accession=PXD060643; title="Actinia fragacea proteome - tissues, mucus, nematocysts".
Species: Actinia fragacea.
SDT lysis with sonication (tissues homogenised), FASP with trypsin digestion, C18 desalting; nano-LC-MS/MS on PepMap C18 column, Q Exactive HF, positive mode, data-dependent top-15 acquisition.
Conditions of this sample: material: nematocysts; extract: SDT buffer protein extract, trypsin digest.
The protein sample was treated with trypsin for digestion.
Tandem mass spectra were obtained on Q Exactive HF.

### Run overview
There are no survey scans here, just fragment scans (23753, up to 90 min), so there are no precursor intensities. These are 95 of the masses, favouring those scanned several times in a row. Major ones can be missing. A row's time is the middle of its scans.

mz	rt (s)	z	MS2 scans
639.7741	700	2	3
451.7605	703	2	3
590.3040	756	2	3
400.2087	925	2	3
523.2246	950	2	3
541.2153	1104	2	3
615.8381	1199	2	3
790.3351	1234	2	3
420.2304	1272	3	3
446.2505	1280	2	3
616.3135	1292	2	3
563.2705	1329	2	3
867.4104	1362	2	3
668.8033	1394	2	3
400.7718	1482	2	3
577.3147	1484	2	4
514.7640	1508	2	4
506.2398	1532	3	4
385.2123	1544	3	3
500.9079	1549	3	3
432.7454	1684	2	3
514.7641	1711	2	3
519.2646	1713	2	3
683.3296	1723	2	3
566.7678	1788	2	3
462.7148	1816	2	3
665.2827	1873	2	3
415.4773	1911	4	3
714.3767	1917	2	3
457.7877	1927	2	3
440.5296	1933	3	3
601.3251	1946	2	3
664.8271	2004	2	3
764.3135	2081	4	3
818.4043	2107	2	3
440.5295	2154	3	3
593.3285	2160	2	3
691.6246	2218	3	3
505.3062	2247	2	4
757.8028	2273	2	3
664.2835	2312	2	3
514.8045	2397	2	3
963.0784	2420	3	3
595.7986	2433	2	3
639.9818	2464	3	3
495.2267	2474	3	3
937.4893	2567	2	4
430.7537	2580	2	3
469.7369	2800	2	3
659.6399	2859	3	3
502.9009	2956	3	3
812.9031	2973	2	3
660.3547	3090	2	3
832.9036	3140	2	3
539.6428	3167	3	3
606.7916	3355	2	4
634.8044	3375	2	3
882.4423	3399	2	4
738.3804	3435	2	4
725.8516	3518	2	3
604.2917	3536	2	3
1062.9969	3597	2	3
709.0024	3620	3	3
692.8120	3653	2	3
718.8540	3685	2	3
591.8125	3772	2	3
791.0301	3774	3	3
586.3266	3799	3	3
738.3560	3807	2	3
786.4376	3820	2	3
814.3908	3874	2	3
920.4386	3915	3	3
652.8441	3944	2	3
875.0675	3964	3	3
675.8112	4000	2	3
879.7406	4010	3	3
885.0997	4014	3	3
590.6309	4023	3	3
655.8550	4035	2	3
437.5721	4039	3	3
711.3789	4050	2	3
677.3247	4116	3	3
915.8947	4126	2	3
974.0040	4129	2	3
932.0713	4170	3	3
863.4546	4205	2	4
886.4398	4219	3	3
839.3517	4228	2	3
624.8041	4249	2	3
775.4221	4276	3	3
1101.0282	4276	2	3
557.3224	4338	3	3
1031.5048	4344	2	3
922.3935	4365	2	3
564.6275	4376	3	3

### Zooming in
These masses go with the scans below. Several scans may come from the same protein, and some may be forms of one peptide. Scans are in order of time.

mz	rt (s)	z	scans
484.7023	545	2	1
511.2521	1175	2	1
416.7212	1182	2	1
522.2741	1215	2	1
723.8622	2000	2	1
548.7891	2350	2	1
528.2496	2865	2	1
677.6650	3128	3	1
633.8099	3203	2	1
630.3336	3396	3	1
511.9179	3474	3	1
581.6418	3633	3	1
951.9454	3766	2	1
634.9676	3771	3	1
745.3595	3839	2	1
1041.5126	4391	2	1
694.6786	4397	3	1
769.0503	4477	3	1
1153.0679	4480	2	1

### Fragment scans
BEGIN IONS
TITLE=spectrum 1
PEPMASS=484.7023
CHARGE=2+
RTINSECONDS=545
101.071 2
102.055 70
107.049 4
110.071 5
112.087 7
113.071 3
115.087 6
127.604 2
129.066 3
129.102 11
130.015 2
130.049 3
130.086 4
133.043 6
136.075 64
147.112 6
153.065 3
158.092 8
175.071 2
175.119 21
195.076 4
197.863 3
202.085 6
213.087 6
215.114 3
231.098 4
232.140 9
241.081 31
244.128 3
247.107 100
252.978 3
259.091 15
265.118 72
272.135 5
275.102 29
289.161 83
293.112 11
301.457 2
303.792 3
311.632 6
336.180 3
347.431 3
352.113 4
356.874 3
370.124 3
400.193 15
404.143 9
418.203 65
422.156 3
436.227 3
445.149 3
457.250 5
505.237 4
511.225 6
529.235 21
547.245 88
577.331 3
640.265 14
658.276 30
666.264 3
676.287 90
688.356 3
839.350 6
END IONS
Rank 1: EYEEEGGR, 99%
From: Alpha-centractin (LOC116301964, A0A6P8IJV0, Actinia tenebrosa)
Assignments: 102.055 [a1] | 112.087 [Imm-R-NH3] | 136.075 [Imm-Y] | 158.092 [y1-NH3] | 175.119 [y1] | 215.114 [y2-NH3] | 231.098 [int EE-CO] | 232.140 [y2] | 241.081 [int EE-H2O] | 259.091 [int EE] | 265.118 [a2] | 272.135 [y3-NH3] | 275.102 [b2-H2O] | 289.161 [y3] | 293.112 [b2] | 400.193 [y4-H2O] | 404.143 [b3-H2O] | 418.203 [y4] | 422.156 [b3] | 529.235 [y5-H2O] | 547.245 [y5] | 658.276 [y6-H2O] | 676.287 [y6] | 839.350 [y7]

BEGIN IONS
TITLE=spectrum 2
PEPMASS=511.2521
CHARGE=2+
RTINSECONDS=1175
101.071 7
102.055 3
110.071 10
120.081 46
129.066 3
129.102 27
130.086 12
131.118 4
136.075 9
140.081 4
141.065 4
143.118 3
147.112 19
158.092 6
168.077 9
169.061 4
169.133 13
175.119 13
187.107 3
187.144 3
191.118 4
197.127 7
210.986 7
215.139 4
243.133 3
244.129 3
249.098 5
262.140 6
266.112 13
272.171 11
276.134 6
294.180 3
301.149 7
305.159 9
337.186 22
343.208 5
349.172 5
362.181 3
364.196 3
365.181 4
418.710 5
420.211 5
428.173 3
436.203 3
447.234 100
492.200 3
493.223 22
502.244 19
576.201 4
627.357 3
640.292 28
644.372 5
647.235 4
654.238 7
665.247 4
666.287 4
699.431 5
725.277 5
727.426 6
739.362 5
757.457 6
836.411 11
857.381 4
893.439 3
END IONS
Rank 1: QGPVFGSSDK, 99%
From: Protein ERGIC-53-like (LOC116302416, A0A6P8ILB3, Actinia tenebrosa)
Assignments: 101.071 [a1] | 120.081 [Imm-F] | 129.102 [y1-H2O] | 130.086 [y1-NH3] | 147.112 [y1] | 158.092 [a2] | 168.077 [b2-H2O] | 169.061 [b2-NH3] | 244.129 [y2-H2O] | 262.140 [y2] | 266.112 [b3-NH3] | 349.172 [y3] | 364.196 [b4-H2O] | 365.181 [b4-NH3] | 418.710 [y8 2+] | 436.203 [y4] | 493.223 [y5] | 502.244 [precursor-H2O 2+] | 640.292 [y6] | 739.362 [y7] | 836.411 [y8] | 857.381 [b9-H2O] | 893.439 [y9]

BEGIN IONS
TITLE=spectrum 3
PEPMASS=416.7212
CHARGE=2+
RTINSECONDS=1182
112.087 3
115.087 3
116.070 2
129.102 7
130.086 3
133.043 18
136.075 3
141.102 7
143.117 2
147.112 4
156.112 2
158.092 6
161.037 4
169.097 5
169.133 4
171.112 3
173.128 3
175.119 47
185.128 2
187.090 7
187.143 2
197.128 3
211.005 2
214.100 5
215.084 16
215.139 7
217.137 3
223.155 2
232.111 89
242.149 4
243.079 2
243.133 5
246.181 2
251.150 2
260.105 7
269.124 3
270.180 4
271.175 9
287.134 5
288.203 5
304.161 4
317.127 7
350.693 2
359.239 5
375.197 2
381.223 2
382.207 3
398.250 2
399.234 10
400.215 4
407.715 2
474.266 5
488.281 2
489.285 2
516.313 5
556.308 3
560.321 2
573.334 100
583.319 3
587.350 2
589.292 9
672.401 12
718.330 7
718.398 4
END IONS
Rank 1: C[+57.0215]VGVIER, 98%
From: Glutamate dehydrogenase (LOC116298534, A0A6P8ICS6, Actinia tenebrosa)
Assignments: 112.087 [Imm-R-NH3] | 133.043 [a1] | 158.092 [y1-NH3] | 175.119 [y1] | 215.139 [int IE-CO] | 232.111 [a2] | 243.133 [int IE] | 260.105 [b2] | 270.180 [int GVI] | 287.134 [y2-NH3] | 304.161 [y2] | 317.127 [b3] | 399.234 [y3-H2O] | 400.215 [y3-NH3] | 407.715 [precursor-H2O 2+] | 516.313 [y4] | 556.308 [y5-NH3] | 573.334 [y5] | 672.401 [y6]

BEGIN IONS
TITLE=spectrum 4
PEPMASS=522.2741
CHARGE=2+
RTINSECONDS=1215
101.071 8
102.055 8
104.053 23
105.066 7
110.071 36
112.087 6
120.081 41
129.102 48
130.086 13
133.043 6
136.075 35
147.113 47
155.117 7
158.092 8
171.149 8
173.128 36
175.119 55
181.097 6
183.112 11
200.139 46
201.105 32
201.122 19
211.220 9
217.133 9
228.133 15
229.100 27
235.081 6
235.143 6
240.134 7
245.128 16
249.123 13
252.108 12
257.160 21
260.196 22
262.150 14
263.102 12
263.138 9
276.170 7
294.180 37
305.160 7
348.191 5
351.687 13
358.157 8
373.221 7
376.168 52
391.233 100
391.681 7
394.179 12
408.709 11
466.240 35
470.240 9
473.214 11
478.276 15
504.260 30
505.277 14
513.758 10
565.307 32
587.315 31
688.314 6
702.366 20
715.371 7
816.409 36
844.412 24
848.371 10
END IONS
Rank 1: NINHVSFGR, 99%
From: Glutamate dehydrogenase (LOC116298534, A0A6P8ICS6, Actinia tenebrosa)
Assignments: 110.071 [Imm-H] | 112.087 [Imm-R-NH3] | 120.081 [Imm-F] | 158.092 [y1-NH3] | 175.119 [y1] | 200.139 [a2] | 228.133 [b2] | 351.687 [y6 2+] | 408.709 [y7 2+] | 466.240 [y4] | 513.758 [precursor-NH3 2+] | 565.307 [y5] | 702.366 [y6] | 816.409 [y7]

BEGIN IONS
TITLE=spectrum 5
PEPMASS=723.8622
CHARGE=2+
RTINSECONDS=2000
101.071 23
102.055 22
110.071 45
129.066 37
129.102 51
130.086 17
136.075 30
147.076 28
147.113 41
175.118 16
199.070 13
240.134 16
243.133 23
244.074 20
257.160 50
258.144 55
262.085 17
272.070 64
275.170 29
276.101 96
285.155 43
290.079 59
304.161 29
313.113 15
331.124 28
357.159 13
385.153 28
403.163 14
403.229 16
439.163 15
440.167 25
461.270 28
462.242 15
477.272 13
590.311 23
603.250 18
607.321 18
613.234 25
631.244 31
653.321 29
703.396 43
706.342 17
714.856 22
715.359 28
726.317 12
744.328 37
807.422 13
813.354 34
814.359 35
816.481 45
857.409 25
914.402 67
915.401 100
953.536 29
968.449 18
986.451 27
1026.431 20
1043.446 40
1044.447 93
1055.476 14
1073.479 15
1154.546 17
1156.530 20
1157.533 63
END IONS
Rank 1: ESNYHLLESVQK, 99%
From: Glutamate dehydrogenase (LOC116298534, A0A6P8ICS6, Actinia tenebrosa)
Assignments: 101.071 [Imm-Q] | 102.055 [a1] | 110.071 [Imm-H] | 129.102 [y1-H2O] | 130.086 [y1-NH3] | 136.075 [Imm-Y] | 147.113 [y1] | 199.070 [b2-H2O] | 257.160 [y2-H2O] | 258.144 [y2-NH3] | 275.170 [y2] | 313.113 [b3-H2O] | 331.124 [b3] | 461.270 [y4] | 477.272 [y8 2+] | 590.311 [y5] | 603.250 [a5] | 613.234 [b5-H2O] | 631.244 [b5] | 703.396 [y6] | 714.856 [precursor-H2O 2+] | 715.359 [precursor-H2O 2+ isotope] | 726.317 [b6-H2O] | 744.328 [b6] | 816.481 [y7] | 857.409 [b7] | 953.536 [y8] | 968.449 [b8-H2O] | 986.451 [b8] | 1055.476 [b9-H2O] | 1073.479 [b9] | 1154.546 [b10-H2O]

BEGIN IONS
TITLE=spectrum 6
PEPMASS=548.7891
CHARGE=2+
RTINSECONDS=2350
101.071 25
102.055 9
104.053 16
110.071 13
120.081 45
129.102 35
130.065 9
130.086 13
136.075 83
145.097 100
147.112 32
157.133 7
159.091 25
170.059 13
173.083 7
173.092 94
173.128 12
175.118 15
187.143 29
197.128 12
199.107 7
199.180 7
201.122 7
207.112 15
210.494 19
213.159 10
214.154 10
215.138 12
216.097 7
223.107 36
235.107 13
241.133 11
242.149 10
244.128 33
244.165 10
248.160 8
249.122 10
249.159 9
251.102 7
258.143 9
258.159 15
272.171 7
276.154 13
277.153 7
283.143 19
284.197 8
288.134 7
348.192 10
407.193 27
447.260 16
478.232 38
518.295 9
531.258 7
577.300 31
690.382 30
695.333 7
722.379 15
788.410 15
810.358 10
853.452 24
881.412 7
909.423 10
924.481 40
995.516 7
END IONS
Rank 1: TAAYIVAMEK, 99%
From: Glutamate dehydrogenase (LOC116298534, A0A6P8ICS6, Actinia tenebrosa)
Assignments: 102.055 [Imm-E] | 104.053 [Imm-M] | 129.102 [y1-H2O] | 130.086 [y1-NH3] | 136.075 [Imm-Y] | 145.097 [a2] | 147.112 [y1] | 173.092 [b2] | 207.112 [int AY-CO] | 213.159 [int IV] | 235.107 [int AY] | 244.128 [b3] | 249.159 [int YI-CO] | 258.143 [y2-H2O] | 276.154 [y2] | 277.153 [int YI] | 284.197 [int IVA] | 348.192 [int AYI] | 407.193 [b4] | 447.260 [int AYIV] | 478.232 [y4] | 577.300 [y5] | 690.382 [b7] | 853.452 [y7] | 924.481 [y8] | 995.516 [y9]

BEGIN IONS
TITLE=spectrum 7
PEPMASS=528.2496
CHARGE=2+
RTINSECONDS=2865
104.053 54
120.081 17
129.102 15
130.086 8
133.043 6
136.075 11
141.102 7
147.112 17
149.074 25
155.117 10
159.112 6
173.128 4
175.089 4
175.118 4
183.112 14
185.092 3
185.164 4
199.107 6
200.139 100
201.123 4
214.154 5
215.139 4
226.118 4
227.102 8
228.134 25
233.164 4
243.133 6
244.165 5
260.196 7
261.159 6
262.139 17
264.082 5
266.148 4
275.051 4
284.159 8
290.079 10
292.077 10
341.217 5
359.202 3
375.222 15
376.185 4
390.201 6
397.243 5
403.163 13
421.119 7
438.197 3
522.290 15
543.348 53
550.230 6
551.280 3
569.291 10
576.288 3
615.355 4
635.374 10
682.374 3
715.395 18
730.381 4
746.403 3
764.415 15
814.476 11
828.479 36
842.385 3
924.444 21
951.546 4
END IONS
Rank 1: MC[+57.0215]ELFLDK, 99%
From: Glutamate dehydrogenase (LOC116298534, A0A6P8ICS6, Actinia tenebrosa)
Assignments: 104.053 [Imm-M] | 120.081 [Imm-F] | 129.102 [y1-H2O] | 130.086 [y1-NH3] | 133.043 [Imm-C(cam)] | 147.112 [y1] | 262.139 [y2] | 264.082 [a2] | 292.077 [b2] | 375.222 [y3] | 376.185 [int FLD] | 390.201 [int ELF] | 403.163 [int C[+57.0215]EL] | 421.119 [b3] | 522.290 [y4] | 550.230 [int C[+57.0215]ELF] | 635.374 [y5] | 746.403 [y6-H2O] | 764.415 [y6] | 924.444 [y7]

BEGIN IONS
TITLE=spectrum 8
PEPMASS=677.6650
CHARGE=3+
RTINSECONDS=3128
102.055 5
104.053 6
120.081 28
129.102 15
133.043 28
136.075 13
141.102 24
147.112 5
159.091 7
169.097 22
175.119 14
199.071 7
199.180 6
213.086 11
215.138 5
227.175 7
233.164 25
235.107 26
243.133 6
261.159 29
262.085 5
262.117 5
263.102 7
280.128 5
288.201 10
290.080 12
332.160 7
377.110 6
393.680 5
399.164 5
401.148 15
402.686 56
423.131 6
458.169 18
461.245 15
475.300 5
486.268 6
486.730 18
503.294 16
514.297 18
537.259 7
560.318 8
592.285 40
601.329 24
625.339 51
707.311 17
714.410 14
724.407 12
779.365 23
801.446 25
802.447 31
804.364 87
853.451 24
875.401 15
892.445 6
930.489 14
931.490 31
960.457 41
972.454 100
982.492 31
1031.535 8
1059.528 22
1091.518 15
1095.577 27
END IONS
Rank 1: KNFIGPGMDVPAPDMGTGAR, 99%
From: Glutamate dehydrogenase (LOC116298534, A0A6P8ICS6, Actinia tenebrosa)
Assignments: 104.053 [Imm-M] | 120.081 [Imm-F] | 141.102 [int PA-CO] | 169.097 [int PA] | 175.119 [y1] | 213.086 [int PD] | 262.117 [int NF] | 393.680 [y8-H2O 2+] | 401.148 [int PGMD] | 402.686 [y8 2+] | 461.245 [y5] | 475.300 [a4] | 486.268 [b4-NH3] | 486.730 [y10 2+] | 503.294 [b4] | 560.318 [b5] | 592.285 [y6] | 707.311 [y7] | 804.364 [y8] | 875.401 [y9] | 960.457 [b9] | 972.454 [y10] | 1031.535 [a10] | 1059.528 [b10]
Looks chimeric with: LFIEEVPRPQQ/2 at m/z 678.37, with 261.159 [b2] | 625.339 [y5] | 724.407 [y6] | 853.451 [y7] | 982.492 [y8] | 1095.577 [y9]

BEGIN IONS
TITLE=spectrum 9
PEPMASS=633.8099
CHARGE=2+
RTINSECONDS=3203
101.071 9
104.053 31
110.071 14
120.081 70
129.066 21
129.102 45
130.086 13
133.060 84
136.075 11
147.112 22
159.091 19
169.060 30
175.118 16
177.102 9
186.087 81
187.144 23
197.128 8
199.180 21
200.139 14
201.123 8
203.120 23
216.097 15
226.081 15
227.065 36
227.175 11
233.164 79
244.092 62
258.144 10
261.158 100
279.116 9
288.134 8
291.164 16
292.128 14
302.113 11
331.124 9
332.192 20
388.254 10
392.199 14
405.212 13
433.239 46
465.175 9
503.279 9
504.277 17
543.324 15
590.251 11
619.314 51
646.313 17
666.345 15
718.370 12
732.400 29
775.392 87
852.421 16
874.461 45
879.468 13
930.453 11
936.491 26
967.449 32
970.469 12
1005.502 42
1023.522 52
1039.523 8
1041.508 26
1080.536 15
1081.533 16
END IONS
Rank 1: DQSGFLWTANK, 99%
From: Protein ERGIC-53-like (LOC116302416, A0A6P8ILB3, Actinia tenebrosa)
Assignments: 101.071 [Imm-Q] | 120.081 [Imm-F] | 129.102 [y1-H2O] | 130.086 [y1-NH3] | 147.112 [y1] | 159.091 [Imm-W] | 216.097 [a2] | 226.081 [b2-H2O] | 227.065 [b2-NH3] | 244.092 [b2] | 292.128 [int SGF] | 331.124 [b3] | 332.192 [y3] | 405.212 [int SGFL] | 433.239 [y4] | 619.314 [y5] | 732.400 [y6] | 879.468 [y7] | 936.491 [y8] | 1005.502 [y9-H2O] | 1023.522 [y9]

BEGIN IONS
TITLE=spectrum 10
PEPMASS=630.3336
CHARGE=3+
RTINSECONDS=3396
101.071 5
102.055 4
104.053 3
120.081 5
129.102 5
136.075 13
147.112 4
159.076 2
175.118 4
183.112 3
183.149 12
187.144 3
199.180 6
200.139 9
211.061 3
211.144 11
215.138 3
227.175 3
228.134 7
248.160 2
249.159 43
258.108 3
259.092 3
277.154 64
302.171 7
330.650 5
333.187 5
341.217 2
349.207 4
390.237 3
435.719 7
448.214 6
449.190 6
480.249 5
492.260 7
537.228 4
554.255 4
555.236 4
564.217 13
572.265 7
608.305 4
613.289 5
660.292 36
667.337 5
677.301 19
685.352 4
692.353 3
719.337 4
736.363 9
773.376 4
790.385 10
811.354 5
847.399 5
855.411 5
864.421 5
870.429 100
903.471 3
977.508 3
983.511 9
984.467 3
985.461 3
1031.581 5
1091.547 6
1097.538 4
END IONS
Rank 1: QEVNTIINLQQQMTTK, 99%
From: Protein ERGIC-53-like (LOC116302416, A0A6P8ILB3, Actinia tenebrosa)
Assignments: 101.071 [a1] | 102.055 [Imm-E] | 104.053 [Imm-M] | 129.102 [y1-H2O] | 147.112 [y1] | 248.160 [y2] | 258.108 [b2] | 349.207 [y3] | 480.249 [y4] | 554.255 [b5-H2O] | 555.236 [b5-NH3] | 572.265 [b5] | 608.305 [y5] | 667.337 [b6-H2O] | 685.352 [b6] | 719.337 [y6-NH3] | 736.363 [y6] | 847.399 [y7-NH3] | 864.421 [y7] | 977.508 [y8] | 1091.547 [y9]

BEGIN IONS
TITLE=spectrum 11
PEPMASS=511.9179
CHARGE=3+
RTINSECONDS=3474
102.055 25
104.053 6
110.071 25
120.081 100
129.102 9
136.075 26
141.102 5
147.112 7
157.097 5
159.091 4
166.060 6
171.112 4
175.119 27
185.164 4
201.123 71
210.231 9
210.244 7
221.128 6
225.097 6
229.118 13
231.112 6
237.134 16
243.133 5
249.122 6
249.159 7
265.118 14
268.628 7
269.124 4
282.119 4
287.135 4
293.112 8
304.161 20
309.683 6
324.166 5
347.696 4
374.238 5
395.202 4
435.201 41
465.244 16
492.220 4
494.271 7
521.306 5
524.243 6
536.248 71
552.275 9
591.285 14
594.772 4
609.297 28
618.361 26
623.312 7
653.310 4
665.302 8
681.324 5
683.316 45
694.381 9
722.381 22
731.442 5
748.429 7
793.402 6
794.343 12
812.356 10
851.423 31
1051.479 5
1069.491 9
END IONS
Rank 1: DIVHSGLEFTMER, 99%
From: Glutamate dehydrogenase (LOC116298534, A0A6P8ICS6, Actinia tenebrosa)
Assignments: 102.055 [Imm-E] | 104.053 [Imm-M] | 110.071 [Imm-H] | 120.081 [Imm-F] | 171.112 [int GL] | 175.119 [y1] | 201.123 [a2] | 221.128 [int FT-CO] | 225.097 [int HS] | 229.118 [b2] | 231.112 [int FT-H2O] | 237.134 [int VH] | 243.133 [int LE] | 249.122 [int FT] | 268.628 [y4 2+] | 282.119 [int HSG] | 287.135 [y2-NH3] | 304.161 [y2] | 324.166 [int VHS] | 395.202 [int HSGL] | 435.201 [y3] | 465.244 [b4] | 536.248 [y4] | 552.275 [b5] | 591.285 [b6-H2O] | 594.772 [y10-H2O 2+] | 609.297 [b6] | 653.310 [y11 2+] | 665.302 [y5-H2O] | 683.316 [y5] | 694.381 [a7] | 722.381 [b7] | 794.343 [y6-H2O] | 812.356 [y6] | 851.423 [b8] | 1051.479 [y9-H2O] | 1069.491 [y9]

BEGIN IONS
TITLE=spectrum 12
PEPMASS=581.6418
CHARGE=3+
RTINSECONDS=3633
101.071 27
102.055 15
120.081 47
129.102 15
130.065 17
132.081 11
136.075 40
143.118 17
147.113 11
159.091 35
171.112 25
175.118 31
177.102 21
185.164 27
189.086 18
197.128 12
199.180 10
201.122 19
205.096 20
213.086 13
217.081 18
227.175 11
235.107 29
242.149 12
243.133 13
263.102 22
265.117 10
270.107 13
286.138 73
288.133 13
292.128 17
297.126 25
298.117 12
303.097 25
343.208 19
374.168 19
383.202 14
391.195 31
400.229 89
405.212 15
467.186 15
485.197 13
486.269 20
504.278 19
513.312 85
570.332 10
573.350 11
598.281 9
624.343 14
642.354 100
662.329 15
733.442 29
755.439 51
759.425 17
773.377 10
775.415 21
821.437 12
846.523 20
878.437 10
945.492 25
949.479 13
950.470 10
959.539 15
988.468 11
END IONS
Rank 1: QYVLPDGSQIEIGPAR, 99%
From: Alpha-centractin (LOC116301964, A0A6P8IJV0, Actinia tenebrosa)
Assignments: 101.071 [a1] | 102.055 [Imm-E] | 136.075 [Imm-Y] | 143.118 [int IG-CO] | 171.112 [int IG] | 175.118 [y1] | 213.086 [int PD] | 242.149 [int QI] | 243.133 [int IE] | 270.107 [int PDG] | 292.128 [b2] | 343.208 [y3] | 374.168 [b3-NH3] | 383.202 [y4-NH3] | 391.195 [b3] | 400.229 [y4] | 485.197 [int PDGSQ] | 486.269 [b4-H2O] | 504.278 [b4] | 513.312 [y5] | 598.281 [int PDGSQI] | 624.343 [y6-H2O] | 642.354 [y6] | 755.439 [y7] | 773.377 [b7] | 988.468 [b9]

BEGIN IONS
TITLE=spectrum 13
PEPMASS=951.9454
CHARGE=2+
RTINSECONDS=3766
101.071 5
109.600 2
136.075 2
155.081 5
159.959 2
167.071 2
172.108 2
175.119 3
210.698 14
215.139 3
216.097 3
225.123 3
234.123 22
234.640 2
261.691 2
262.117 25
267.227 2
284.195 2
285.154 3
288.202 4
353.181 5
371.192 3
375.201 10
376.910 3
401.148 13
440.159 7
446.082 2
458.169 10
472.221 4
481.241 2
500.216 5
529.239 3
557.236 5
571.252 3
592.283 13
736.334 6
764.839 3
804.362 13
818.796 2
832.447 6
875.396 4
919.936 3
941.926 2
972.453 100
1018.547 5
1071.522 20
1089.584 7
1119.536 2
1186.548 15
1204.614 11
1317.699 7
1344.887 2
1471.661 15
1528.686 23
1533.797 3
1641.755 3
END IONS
Against scan 8, this peptide measures about 128.10 Da lighter. The peaks in common include that scan's y1, y6, y8, y9 and y10. Shifted by that mass: scan 8's b4 to 375.201 (b3 here).
Rank 1: NFIGPGMDVPAPDMGTGAR, 99%
From: Glutamate dehydrogenase (LOC116298534, A0A6P8ICS6, Actinia tenebrosa)
Assignments: 155.081 [int GP] | 175.119 [y1] | 216.097 [int GTG] | 234.123 [a2] | 262.117 [b2] | 375.201 [b3] | 401.148 [int PGMD] | 500.216 [int PGMDV] | 592.283 [y6] | 736.334 [y15 2+] | 764.839 [y16 2+] | 804.362 [y8] | 875.396 [y9] | 972.453 [y10] | 1071.522 [y11] | 1186.548 [y12] | 1471.661 [y15] | 1528.686 [y16] | 1641.755 [y17]
Looks chimeric with: ELQSQLDASVTTINDLR/2 at m/z 951.99, with 288.202 [y2] | 371.192 [b3] | 832.447 [y7] | 1018.547 [y9] | 1089.584 [y10] | 1204.614 [y11] | 1317.699 [y12]

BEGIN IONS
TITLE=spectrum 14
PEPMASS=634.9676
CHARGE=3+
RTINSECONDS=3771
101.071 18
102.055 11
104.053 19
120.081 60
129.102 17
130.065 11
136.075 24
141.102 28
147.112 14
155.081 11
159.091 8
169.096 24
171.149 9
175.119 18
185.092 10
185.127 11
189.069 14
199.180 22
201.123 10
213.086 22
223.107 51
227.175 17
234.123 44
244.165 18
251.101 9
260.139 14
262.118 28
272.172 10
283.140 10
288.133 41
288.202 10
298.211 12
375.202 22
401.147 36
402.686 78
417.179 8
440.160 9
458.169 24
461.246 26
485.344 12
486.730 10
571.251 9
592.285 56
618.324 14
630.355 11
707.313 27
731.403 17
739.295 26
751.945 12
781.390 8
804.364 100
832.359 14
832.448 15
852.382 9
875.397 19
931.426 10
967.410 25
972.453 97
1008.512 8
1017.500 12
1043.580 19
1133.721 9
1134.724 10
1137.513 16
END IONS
The same neutral mass as scan 13, in a different charge state and at about the same time. Shared peaks include that scan's b2, b3, y1, y6, y8, y9 and y10.
Rank 1: NFIGPGMDVPAPDMGTGAR, 99%
From: Glutamate dehydrogenase (LOC116298534, A0A6P8ICS6, Actinia tenebrosa)
Assignments: 104.053 [Imm-M] | 120.081 [Imm-F] | 141.102 [int PA-CO] | 155.081 [int GP] | 169.096 [int PA] | 175.119 [y1] | 185.092 [int PD-CO] | 189.069 [int GM] | 213.086 [int PD] | 234.123 [a2] | 262.118 [b2] | 288.133 [y6-NH3 2+] | 375.202 [b3] | 401.147 [int PGMD] | 402.686 [y8 2+] | 461.246 [y5] | 486.730 [y10 2+] | 592.285 [y6] | 707.313 [y7] | 804.364 [y8] | 832.359 [b8] | 875.397 [y9] | 931.426 [b9] | 972.453 [y10]

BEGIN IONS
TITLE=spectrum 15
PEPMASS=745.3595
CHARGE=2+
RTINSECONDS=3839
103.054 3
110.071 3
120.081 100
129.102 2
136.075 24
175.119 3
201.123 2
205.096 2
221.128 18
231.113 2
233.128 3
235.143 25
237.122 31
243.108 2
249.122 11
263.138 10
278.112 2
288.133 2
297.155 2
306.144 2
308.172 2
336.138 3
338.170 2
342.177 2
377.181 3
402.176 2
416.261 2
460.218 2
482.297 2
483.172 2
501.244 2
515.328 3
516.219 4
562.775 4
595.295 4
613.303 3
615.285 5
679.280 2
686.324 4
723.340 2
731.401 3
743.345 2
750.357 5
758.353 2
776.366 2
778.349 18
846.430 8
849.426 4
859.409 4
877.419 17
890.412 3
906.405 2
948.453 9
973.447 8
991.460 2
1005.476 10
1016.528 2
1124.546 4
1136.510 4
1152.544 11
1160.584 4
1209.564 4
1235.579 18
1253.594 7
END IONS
Rank 1: VYNTYHVAGFTFA, 99%
From: Glutamate dehydrogenase (LOC116298534, A0A6P8ICS6, Actinia tenebrosa)
Assignments: 110.071 [Imm-H] | 120.081 [Imm-F] | 136.075 [Imm-Y] | 205.096 [int GF] | 221.128 [int FT-CO] | 231.113 [int FT-H2O] | 235.143 [a2] | 237.122 [y2] | 249.122 [int FT] | 263.138 [b2] | 278.112 [int YN] | 288.133 [int GFT-H2O] | 306.144 [int GFT] | 308.172 [int HVA] | 338.170 [y3] | 377.181 [b3] | 402.176 [int TYH] | 460.218 [b4-H2O] | 501.244 [int TYHV] | 516.219 [int NTYH] | 613.303 [y6] | 750.357 [a6] | 778.349 [b6] | 849.426 [y8] | 859.409 [b7-H2O] | 877.419 [b7] | 948.453 [b8] | 1005.476 [b9] | 1124.546 [a10] | 1152.544 [b10] | 1209.564 [y11-H2O] | 1235.579 [b11-H2O] | 1253.594 [b11]

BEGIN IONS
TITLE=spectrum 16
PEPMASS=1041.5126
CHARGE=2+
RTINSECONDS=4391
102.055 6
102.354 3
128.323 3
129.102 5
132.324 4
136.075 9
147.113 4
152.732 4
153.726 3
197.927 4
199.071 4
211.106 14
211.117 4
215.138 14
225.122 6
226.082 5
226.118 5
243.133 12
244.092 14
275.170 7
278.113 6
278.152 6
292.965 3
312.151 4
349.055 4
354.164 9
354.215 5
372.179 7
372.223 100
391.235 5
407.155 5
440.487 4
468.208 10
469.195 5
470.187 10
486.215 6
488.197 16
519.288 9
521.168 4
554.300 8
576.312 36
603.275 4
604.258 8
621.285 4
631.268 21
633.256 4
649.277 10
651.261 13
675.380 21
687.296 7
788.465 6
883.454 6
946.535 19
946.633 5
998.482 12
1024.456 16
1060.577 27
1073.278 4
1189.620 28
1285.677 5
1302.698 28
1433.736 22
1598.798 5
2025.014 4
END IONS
Rank 1: ELENYMLENGTIVGFPGAK, 99%
From: Glutamate dehydrogenase (LOC116298534, A0A6P8ICS6, Actinia tenebrosa)
Assignments: 102.055 [a1] | 129.102 [y1-H2O] | 136.075 [Imm-Y] | 147.113 [y1] | 215.138 [a2] | 225.122 [b2-H2O] | 226.082 [int EN-H2O] | 226.118 [int PGA] | 243.133 [b2] | 244.092 [int EN] | 275.170 [y3] | 278.113 [int NY] | 354.164 [b3-H2O] | 354.215 [y4-H2O] | 372.179 [b3] | 372.223 [y4] | 407.155 [int ENY] | 468.208 [b4-H2O] | 469.195 [b4-NH3] | 486.215 [b4] | 519.288 [y5] | 576.312 [y6] | 621.285 [a5] | 631.268 [b5-H2O] | 649.277 [b5] | 675.380 [y7] | 788.465 [y8] | 946.535 [y10] | 1060.577 [y11] | 1189.620 [y12] | 1285.677 [y13-NH3] | 1302.698 [y13] | 1433.736 [y14]

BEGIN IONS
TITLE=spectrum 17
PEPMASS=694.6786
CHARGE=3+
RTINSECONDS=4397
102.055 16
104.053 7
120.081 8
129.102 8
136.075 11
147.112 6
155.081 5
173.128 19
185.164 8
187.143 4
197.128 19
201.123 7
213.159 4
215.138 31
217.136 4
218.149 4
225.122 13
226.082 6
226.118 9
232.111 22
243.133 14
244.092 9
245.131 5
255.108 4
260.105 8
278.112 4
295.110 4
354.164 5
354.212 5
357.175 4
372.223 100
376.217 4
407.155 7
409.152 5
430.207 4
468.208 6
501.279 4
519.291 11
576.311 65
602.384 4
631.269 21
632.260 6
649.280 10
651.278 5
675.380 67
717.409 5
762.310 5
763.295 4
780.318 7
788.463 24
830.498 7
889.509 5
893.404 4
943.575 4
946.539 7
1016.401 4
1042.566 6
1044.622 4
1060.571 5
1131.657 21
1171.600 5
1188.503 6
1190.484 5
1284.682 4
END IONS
The same neutral mass as scan 16, at another charge and at about the same time. Shared peaks include that scan's y1, y4, y5, y6, y7, y8, y10 and y11.
Rank 1: ELENYMLENGTIVGFPGAK, 99%
From: Glutamate dehydrogenase (LOC116298534, A0A6P8ICS6, Actinia tenebrosa)
Assignments: 102.055 [a1] | 104.053 [Imm-M] | 120.081 [Imm-F] | 129.102 [y1-H2O] | 136.075 [Imm-Y] | 147.112 [y1] | 155.081 [int PG] | 185.164 [int IV-CO] | 201.123 [y2-NH3] | 213.159 [int IV] | 215.138 [a2] | 217.136 [int ML-CO] | 218.149 [y2] | 225.122 [b2-H2O] | 226.082 [int EN-H2O] | 226.118 [int PGA] | 243.133 [b2] | 244.092 [int EN] | 245.131 [int ML] | 278.112 [int NY] | 295.110 [int YM] | 354.164 [b3-H2O] | 354.212 [y4-H2O] | 357.175 [int LEN] | 372.223 [y4] | 407.155 [int ENY] | 409.152 [int NYM] | 468.208 [b4-H2O] | 519.291 [y5] | 576.311 [y6] | 631.269 [b5-H2O] | 632.260 [b5-NH3] | 649.280 [b5] | 675.380 [y7] | 762.310 [b6-H2O] | 763.295 [b6-NH3] | 780.318 [b6] | 788.463 [y8] | 889.509 [y9] | 893.404 [b7] | 946.539 [y10] | 1042.566 [y11-H2O] | 1060.571 [y11] | 1171.600 [y12-H2O] | 1284.682 [y13-H2O]

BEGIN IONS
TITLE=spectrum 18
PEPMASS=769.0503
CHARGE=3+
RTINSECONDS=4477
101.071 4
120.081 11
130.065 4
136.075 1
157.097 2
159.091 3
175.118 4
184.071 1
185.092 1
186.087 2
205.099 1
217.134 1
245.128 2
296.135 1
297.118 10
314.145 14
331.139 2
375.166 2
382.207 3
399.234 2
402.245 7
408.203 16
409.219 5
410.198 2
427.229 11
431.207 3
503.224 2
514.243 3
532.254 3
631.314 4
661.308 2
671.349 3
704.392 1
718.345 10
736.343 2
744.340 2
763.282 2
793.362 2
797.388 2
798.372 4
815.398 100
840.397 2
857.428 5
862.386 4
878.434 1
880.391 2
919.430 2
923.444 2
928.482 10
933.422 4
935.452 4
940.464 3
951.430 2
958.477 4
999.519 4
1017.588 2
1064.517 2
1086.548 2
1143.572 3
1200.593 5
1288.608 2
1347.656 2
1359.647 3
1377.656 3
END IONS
Rank 1: QGQIPFWTFGGSAIPSNDQVR, 99%
From: Protein ERGIC-53-like (LOC116302416, A0A6P8ILB3, Actinia tenebrosa)
Assignments: 101.071 [a1] | 120.081 [Imm-F] | 157.097 [int PS-CO] | 159.091 [Imm-W] | 175.118 [y1] | 185.092 [int PS] | 186.087 [b2] | 205.099 [int FG] | 217.134 [int PF-CO] | 245.128 [int PF] | 296.135 [b3-H2O] | 297.118 [b3-NH3] | 314.145 [b3] | 399.234 [a4] | 402.245 [y3] | 408.203 [y7 2+] | 409.219 [b4-H2O] | 410.198 [b4-NH3] | 427.229 [b4] | 431.207 [int PFW] | 532.254 [int PFWT] | 631.314 [y5] | 671.349 [b6] | 718.345 [y6] | 736.343 [int PFWTFG] | 797.388 [y7-H2O] | 798.372 [y7-NH3] | 815.398 [y7] | 840.397 [b7-NH3] | 857.428 [b7] | 928.482 [y8] | 940.464 [b8-H2O] | 958.477 [b8] | 999.519 [y9] | 1086.548 [y10] | 1143.572 [y11] | 1200.593 [y12] | 1288.608 [b12-H2O] | 1347.656 [y13] | 1359.647 [b13-H2O] | 1377.656 [b13]

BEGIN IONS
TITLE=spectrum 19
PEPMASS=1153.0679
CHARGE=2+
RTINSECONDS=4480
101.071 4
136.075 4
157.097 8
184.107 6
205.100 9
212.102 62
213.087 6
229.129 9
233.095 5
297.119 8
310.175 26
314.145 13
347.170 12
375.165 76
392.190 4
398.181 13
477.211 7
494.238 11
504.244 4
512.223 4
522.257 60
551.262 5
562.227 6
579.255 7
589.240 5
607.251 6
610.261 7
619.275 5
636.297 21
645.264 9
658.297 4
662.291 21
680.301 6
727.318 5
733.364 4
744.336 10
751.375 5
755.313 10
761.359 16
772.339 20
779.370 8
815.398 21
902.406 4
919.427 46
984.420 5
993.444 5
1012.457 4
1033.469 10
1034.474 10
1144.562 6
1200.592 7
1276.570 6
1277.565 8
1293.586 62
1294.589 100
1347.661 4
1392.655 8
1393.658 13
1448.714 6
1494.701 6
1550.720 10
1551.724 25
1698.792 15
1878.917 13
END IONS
Same neutral mass as scan 18, at another charge and at about the same time. Recurring here: that scan's b3, y7, y12 and y13.
Rank 1: QGQIPFWTFGGSAIPSNDQVR, 90%
From: Protein ERGIC-53-like (LOC116302416, A0A6P8ILB3, Actinia tenebrosa)
Assignments: 101.071 [a1] | 297.119 [b3-NH3] | 314.145 [b3] | 815.398 [y7] | 1144.562 [precursor-NH3 2+] | 1200.592 [y12] | 1347.661 [y13] | 1448.714 [y14] | 1878.917 [y17]

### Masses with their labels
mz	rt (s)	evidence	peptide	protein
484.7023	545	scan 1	EYEEEGGR	Alpha-centractin (A0A6P8IJV0)
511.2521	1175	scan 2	QGPVFGSSDK	Protein ERGIC-53-like (A0A6P8ILB3)
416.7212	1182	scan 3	C[+57.0215]VGVIER	Glutamate dehydrogenase (A0A6P8ICS6)
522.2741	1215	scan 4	NINHVSFGR	Glutamate dehydrogenase (A0A6P8ICS6)
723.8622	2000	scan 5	ESNYHLLESVQK	Glutamate dehydrogenase (A0A6P8ICS6)
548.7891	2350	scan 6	TAAYIVAMEK	Glutamate dehydrogenase (A0A6P8ICS6)
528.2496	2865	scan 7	MC[+57.0215]ELFLDK	Glutamate dehydrogenase (A0A6P8ICS6)
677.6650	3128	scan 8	KNFIGPGMDVPAPDMGTGAR	Glutamate dehydrogenase (A0A6P8ICS6)
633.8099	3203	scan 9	DQSGFLWTANK	Protein ERGIC-53-like (A0A6P8ILB3)
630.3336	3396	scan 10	QEVNTIINLQQQMTTK	Protein ERGIC-53-like (A0A6P8ILB3)
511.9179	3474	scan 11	DIVHSGLEFTMER	Glutamate dehydrogenase (A0A6P8ICS6)
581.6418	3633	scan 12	QYVLPDGSQIEIGPAR	Alpha-centractin (A0A6P8IJV0)
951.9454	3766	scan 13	NFIGPGMDVPAPDMGTGAR	Glutamate dehydrogenase (A0A6P8ICS6)
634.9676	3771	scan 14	NFIGPGMDVPAPDMGTGAR	Glutamate dehydrogenase (A0A6P8ICS6)
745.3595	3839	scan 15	VYNTYHVAGFTFA	Glutamate dehydrogenase (A0A6P8ICS6)
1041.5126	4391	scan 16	ELENYMLENGTIVGFPGAK	Glutamate dehydrogenase (A0A6P8ICS6)
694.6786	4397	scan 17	ELENYMLENGTIVGFPGAK	Glutamate dehydrogenase (A0A6P8ICS6)
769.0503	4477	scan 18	QGQIPFWTFGGSAIPSNDQVR	Protein ERGIC-53-like (A0A6P8ILB3)
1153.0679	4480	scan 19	QGQIPFWTFGGSAIPSNDQVR	Protein ERGIC-53-like (A0A6P8ILB3)

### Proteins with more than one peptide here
- Scans 1 and 12: 2 peptides of Alpha-centractin (LOC116301964, A0A6P8IJV0, Actinia tenebrosa). These scans cover residues 240-255 and 362-369 of its 376 residues.
- Scans 2, 9, 10, 18 and 19: 4 peptides of Protein ERGIC-53-like (LOC116302416, A0A6P8ILB3, Actinia tenebrosa). These scans cover residues 47-67, 74-84, 120-129 and 370-385 of its 490 residues.
- Scans 3, 4, 5, 6, 7, 8, 11, 13, 14, 15, 16 and 17: 10 peptides of Glutamate dehydrogenase (LOC116298534, A0A6P8ICS6, Actinia tenebrosa). These scans cover residues 48-55, 195-214, 310-316, 330-348, 427-435, 443-454, 484-496 and 516-538 of its 538 residues.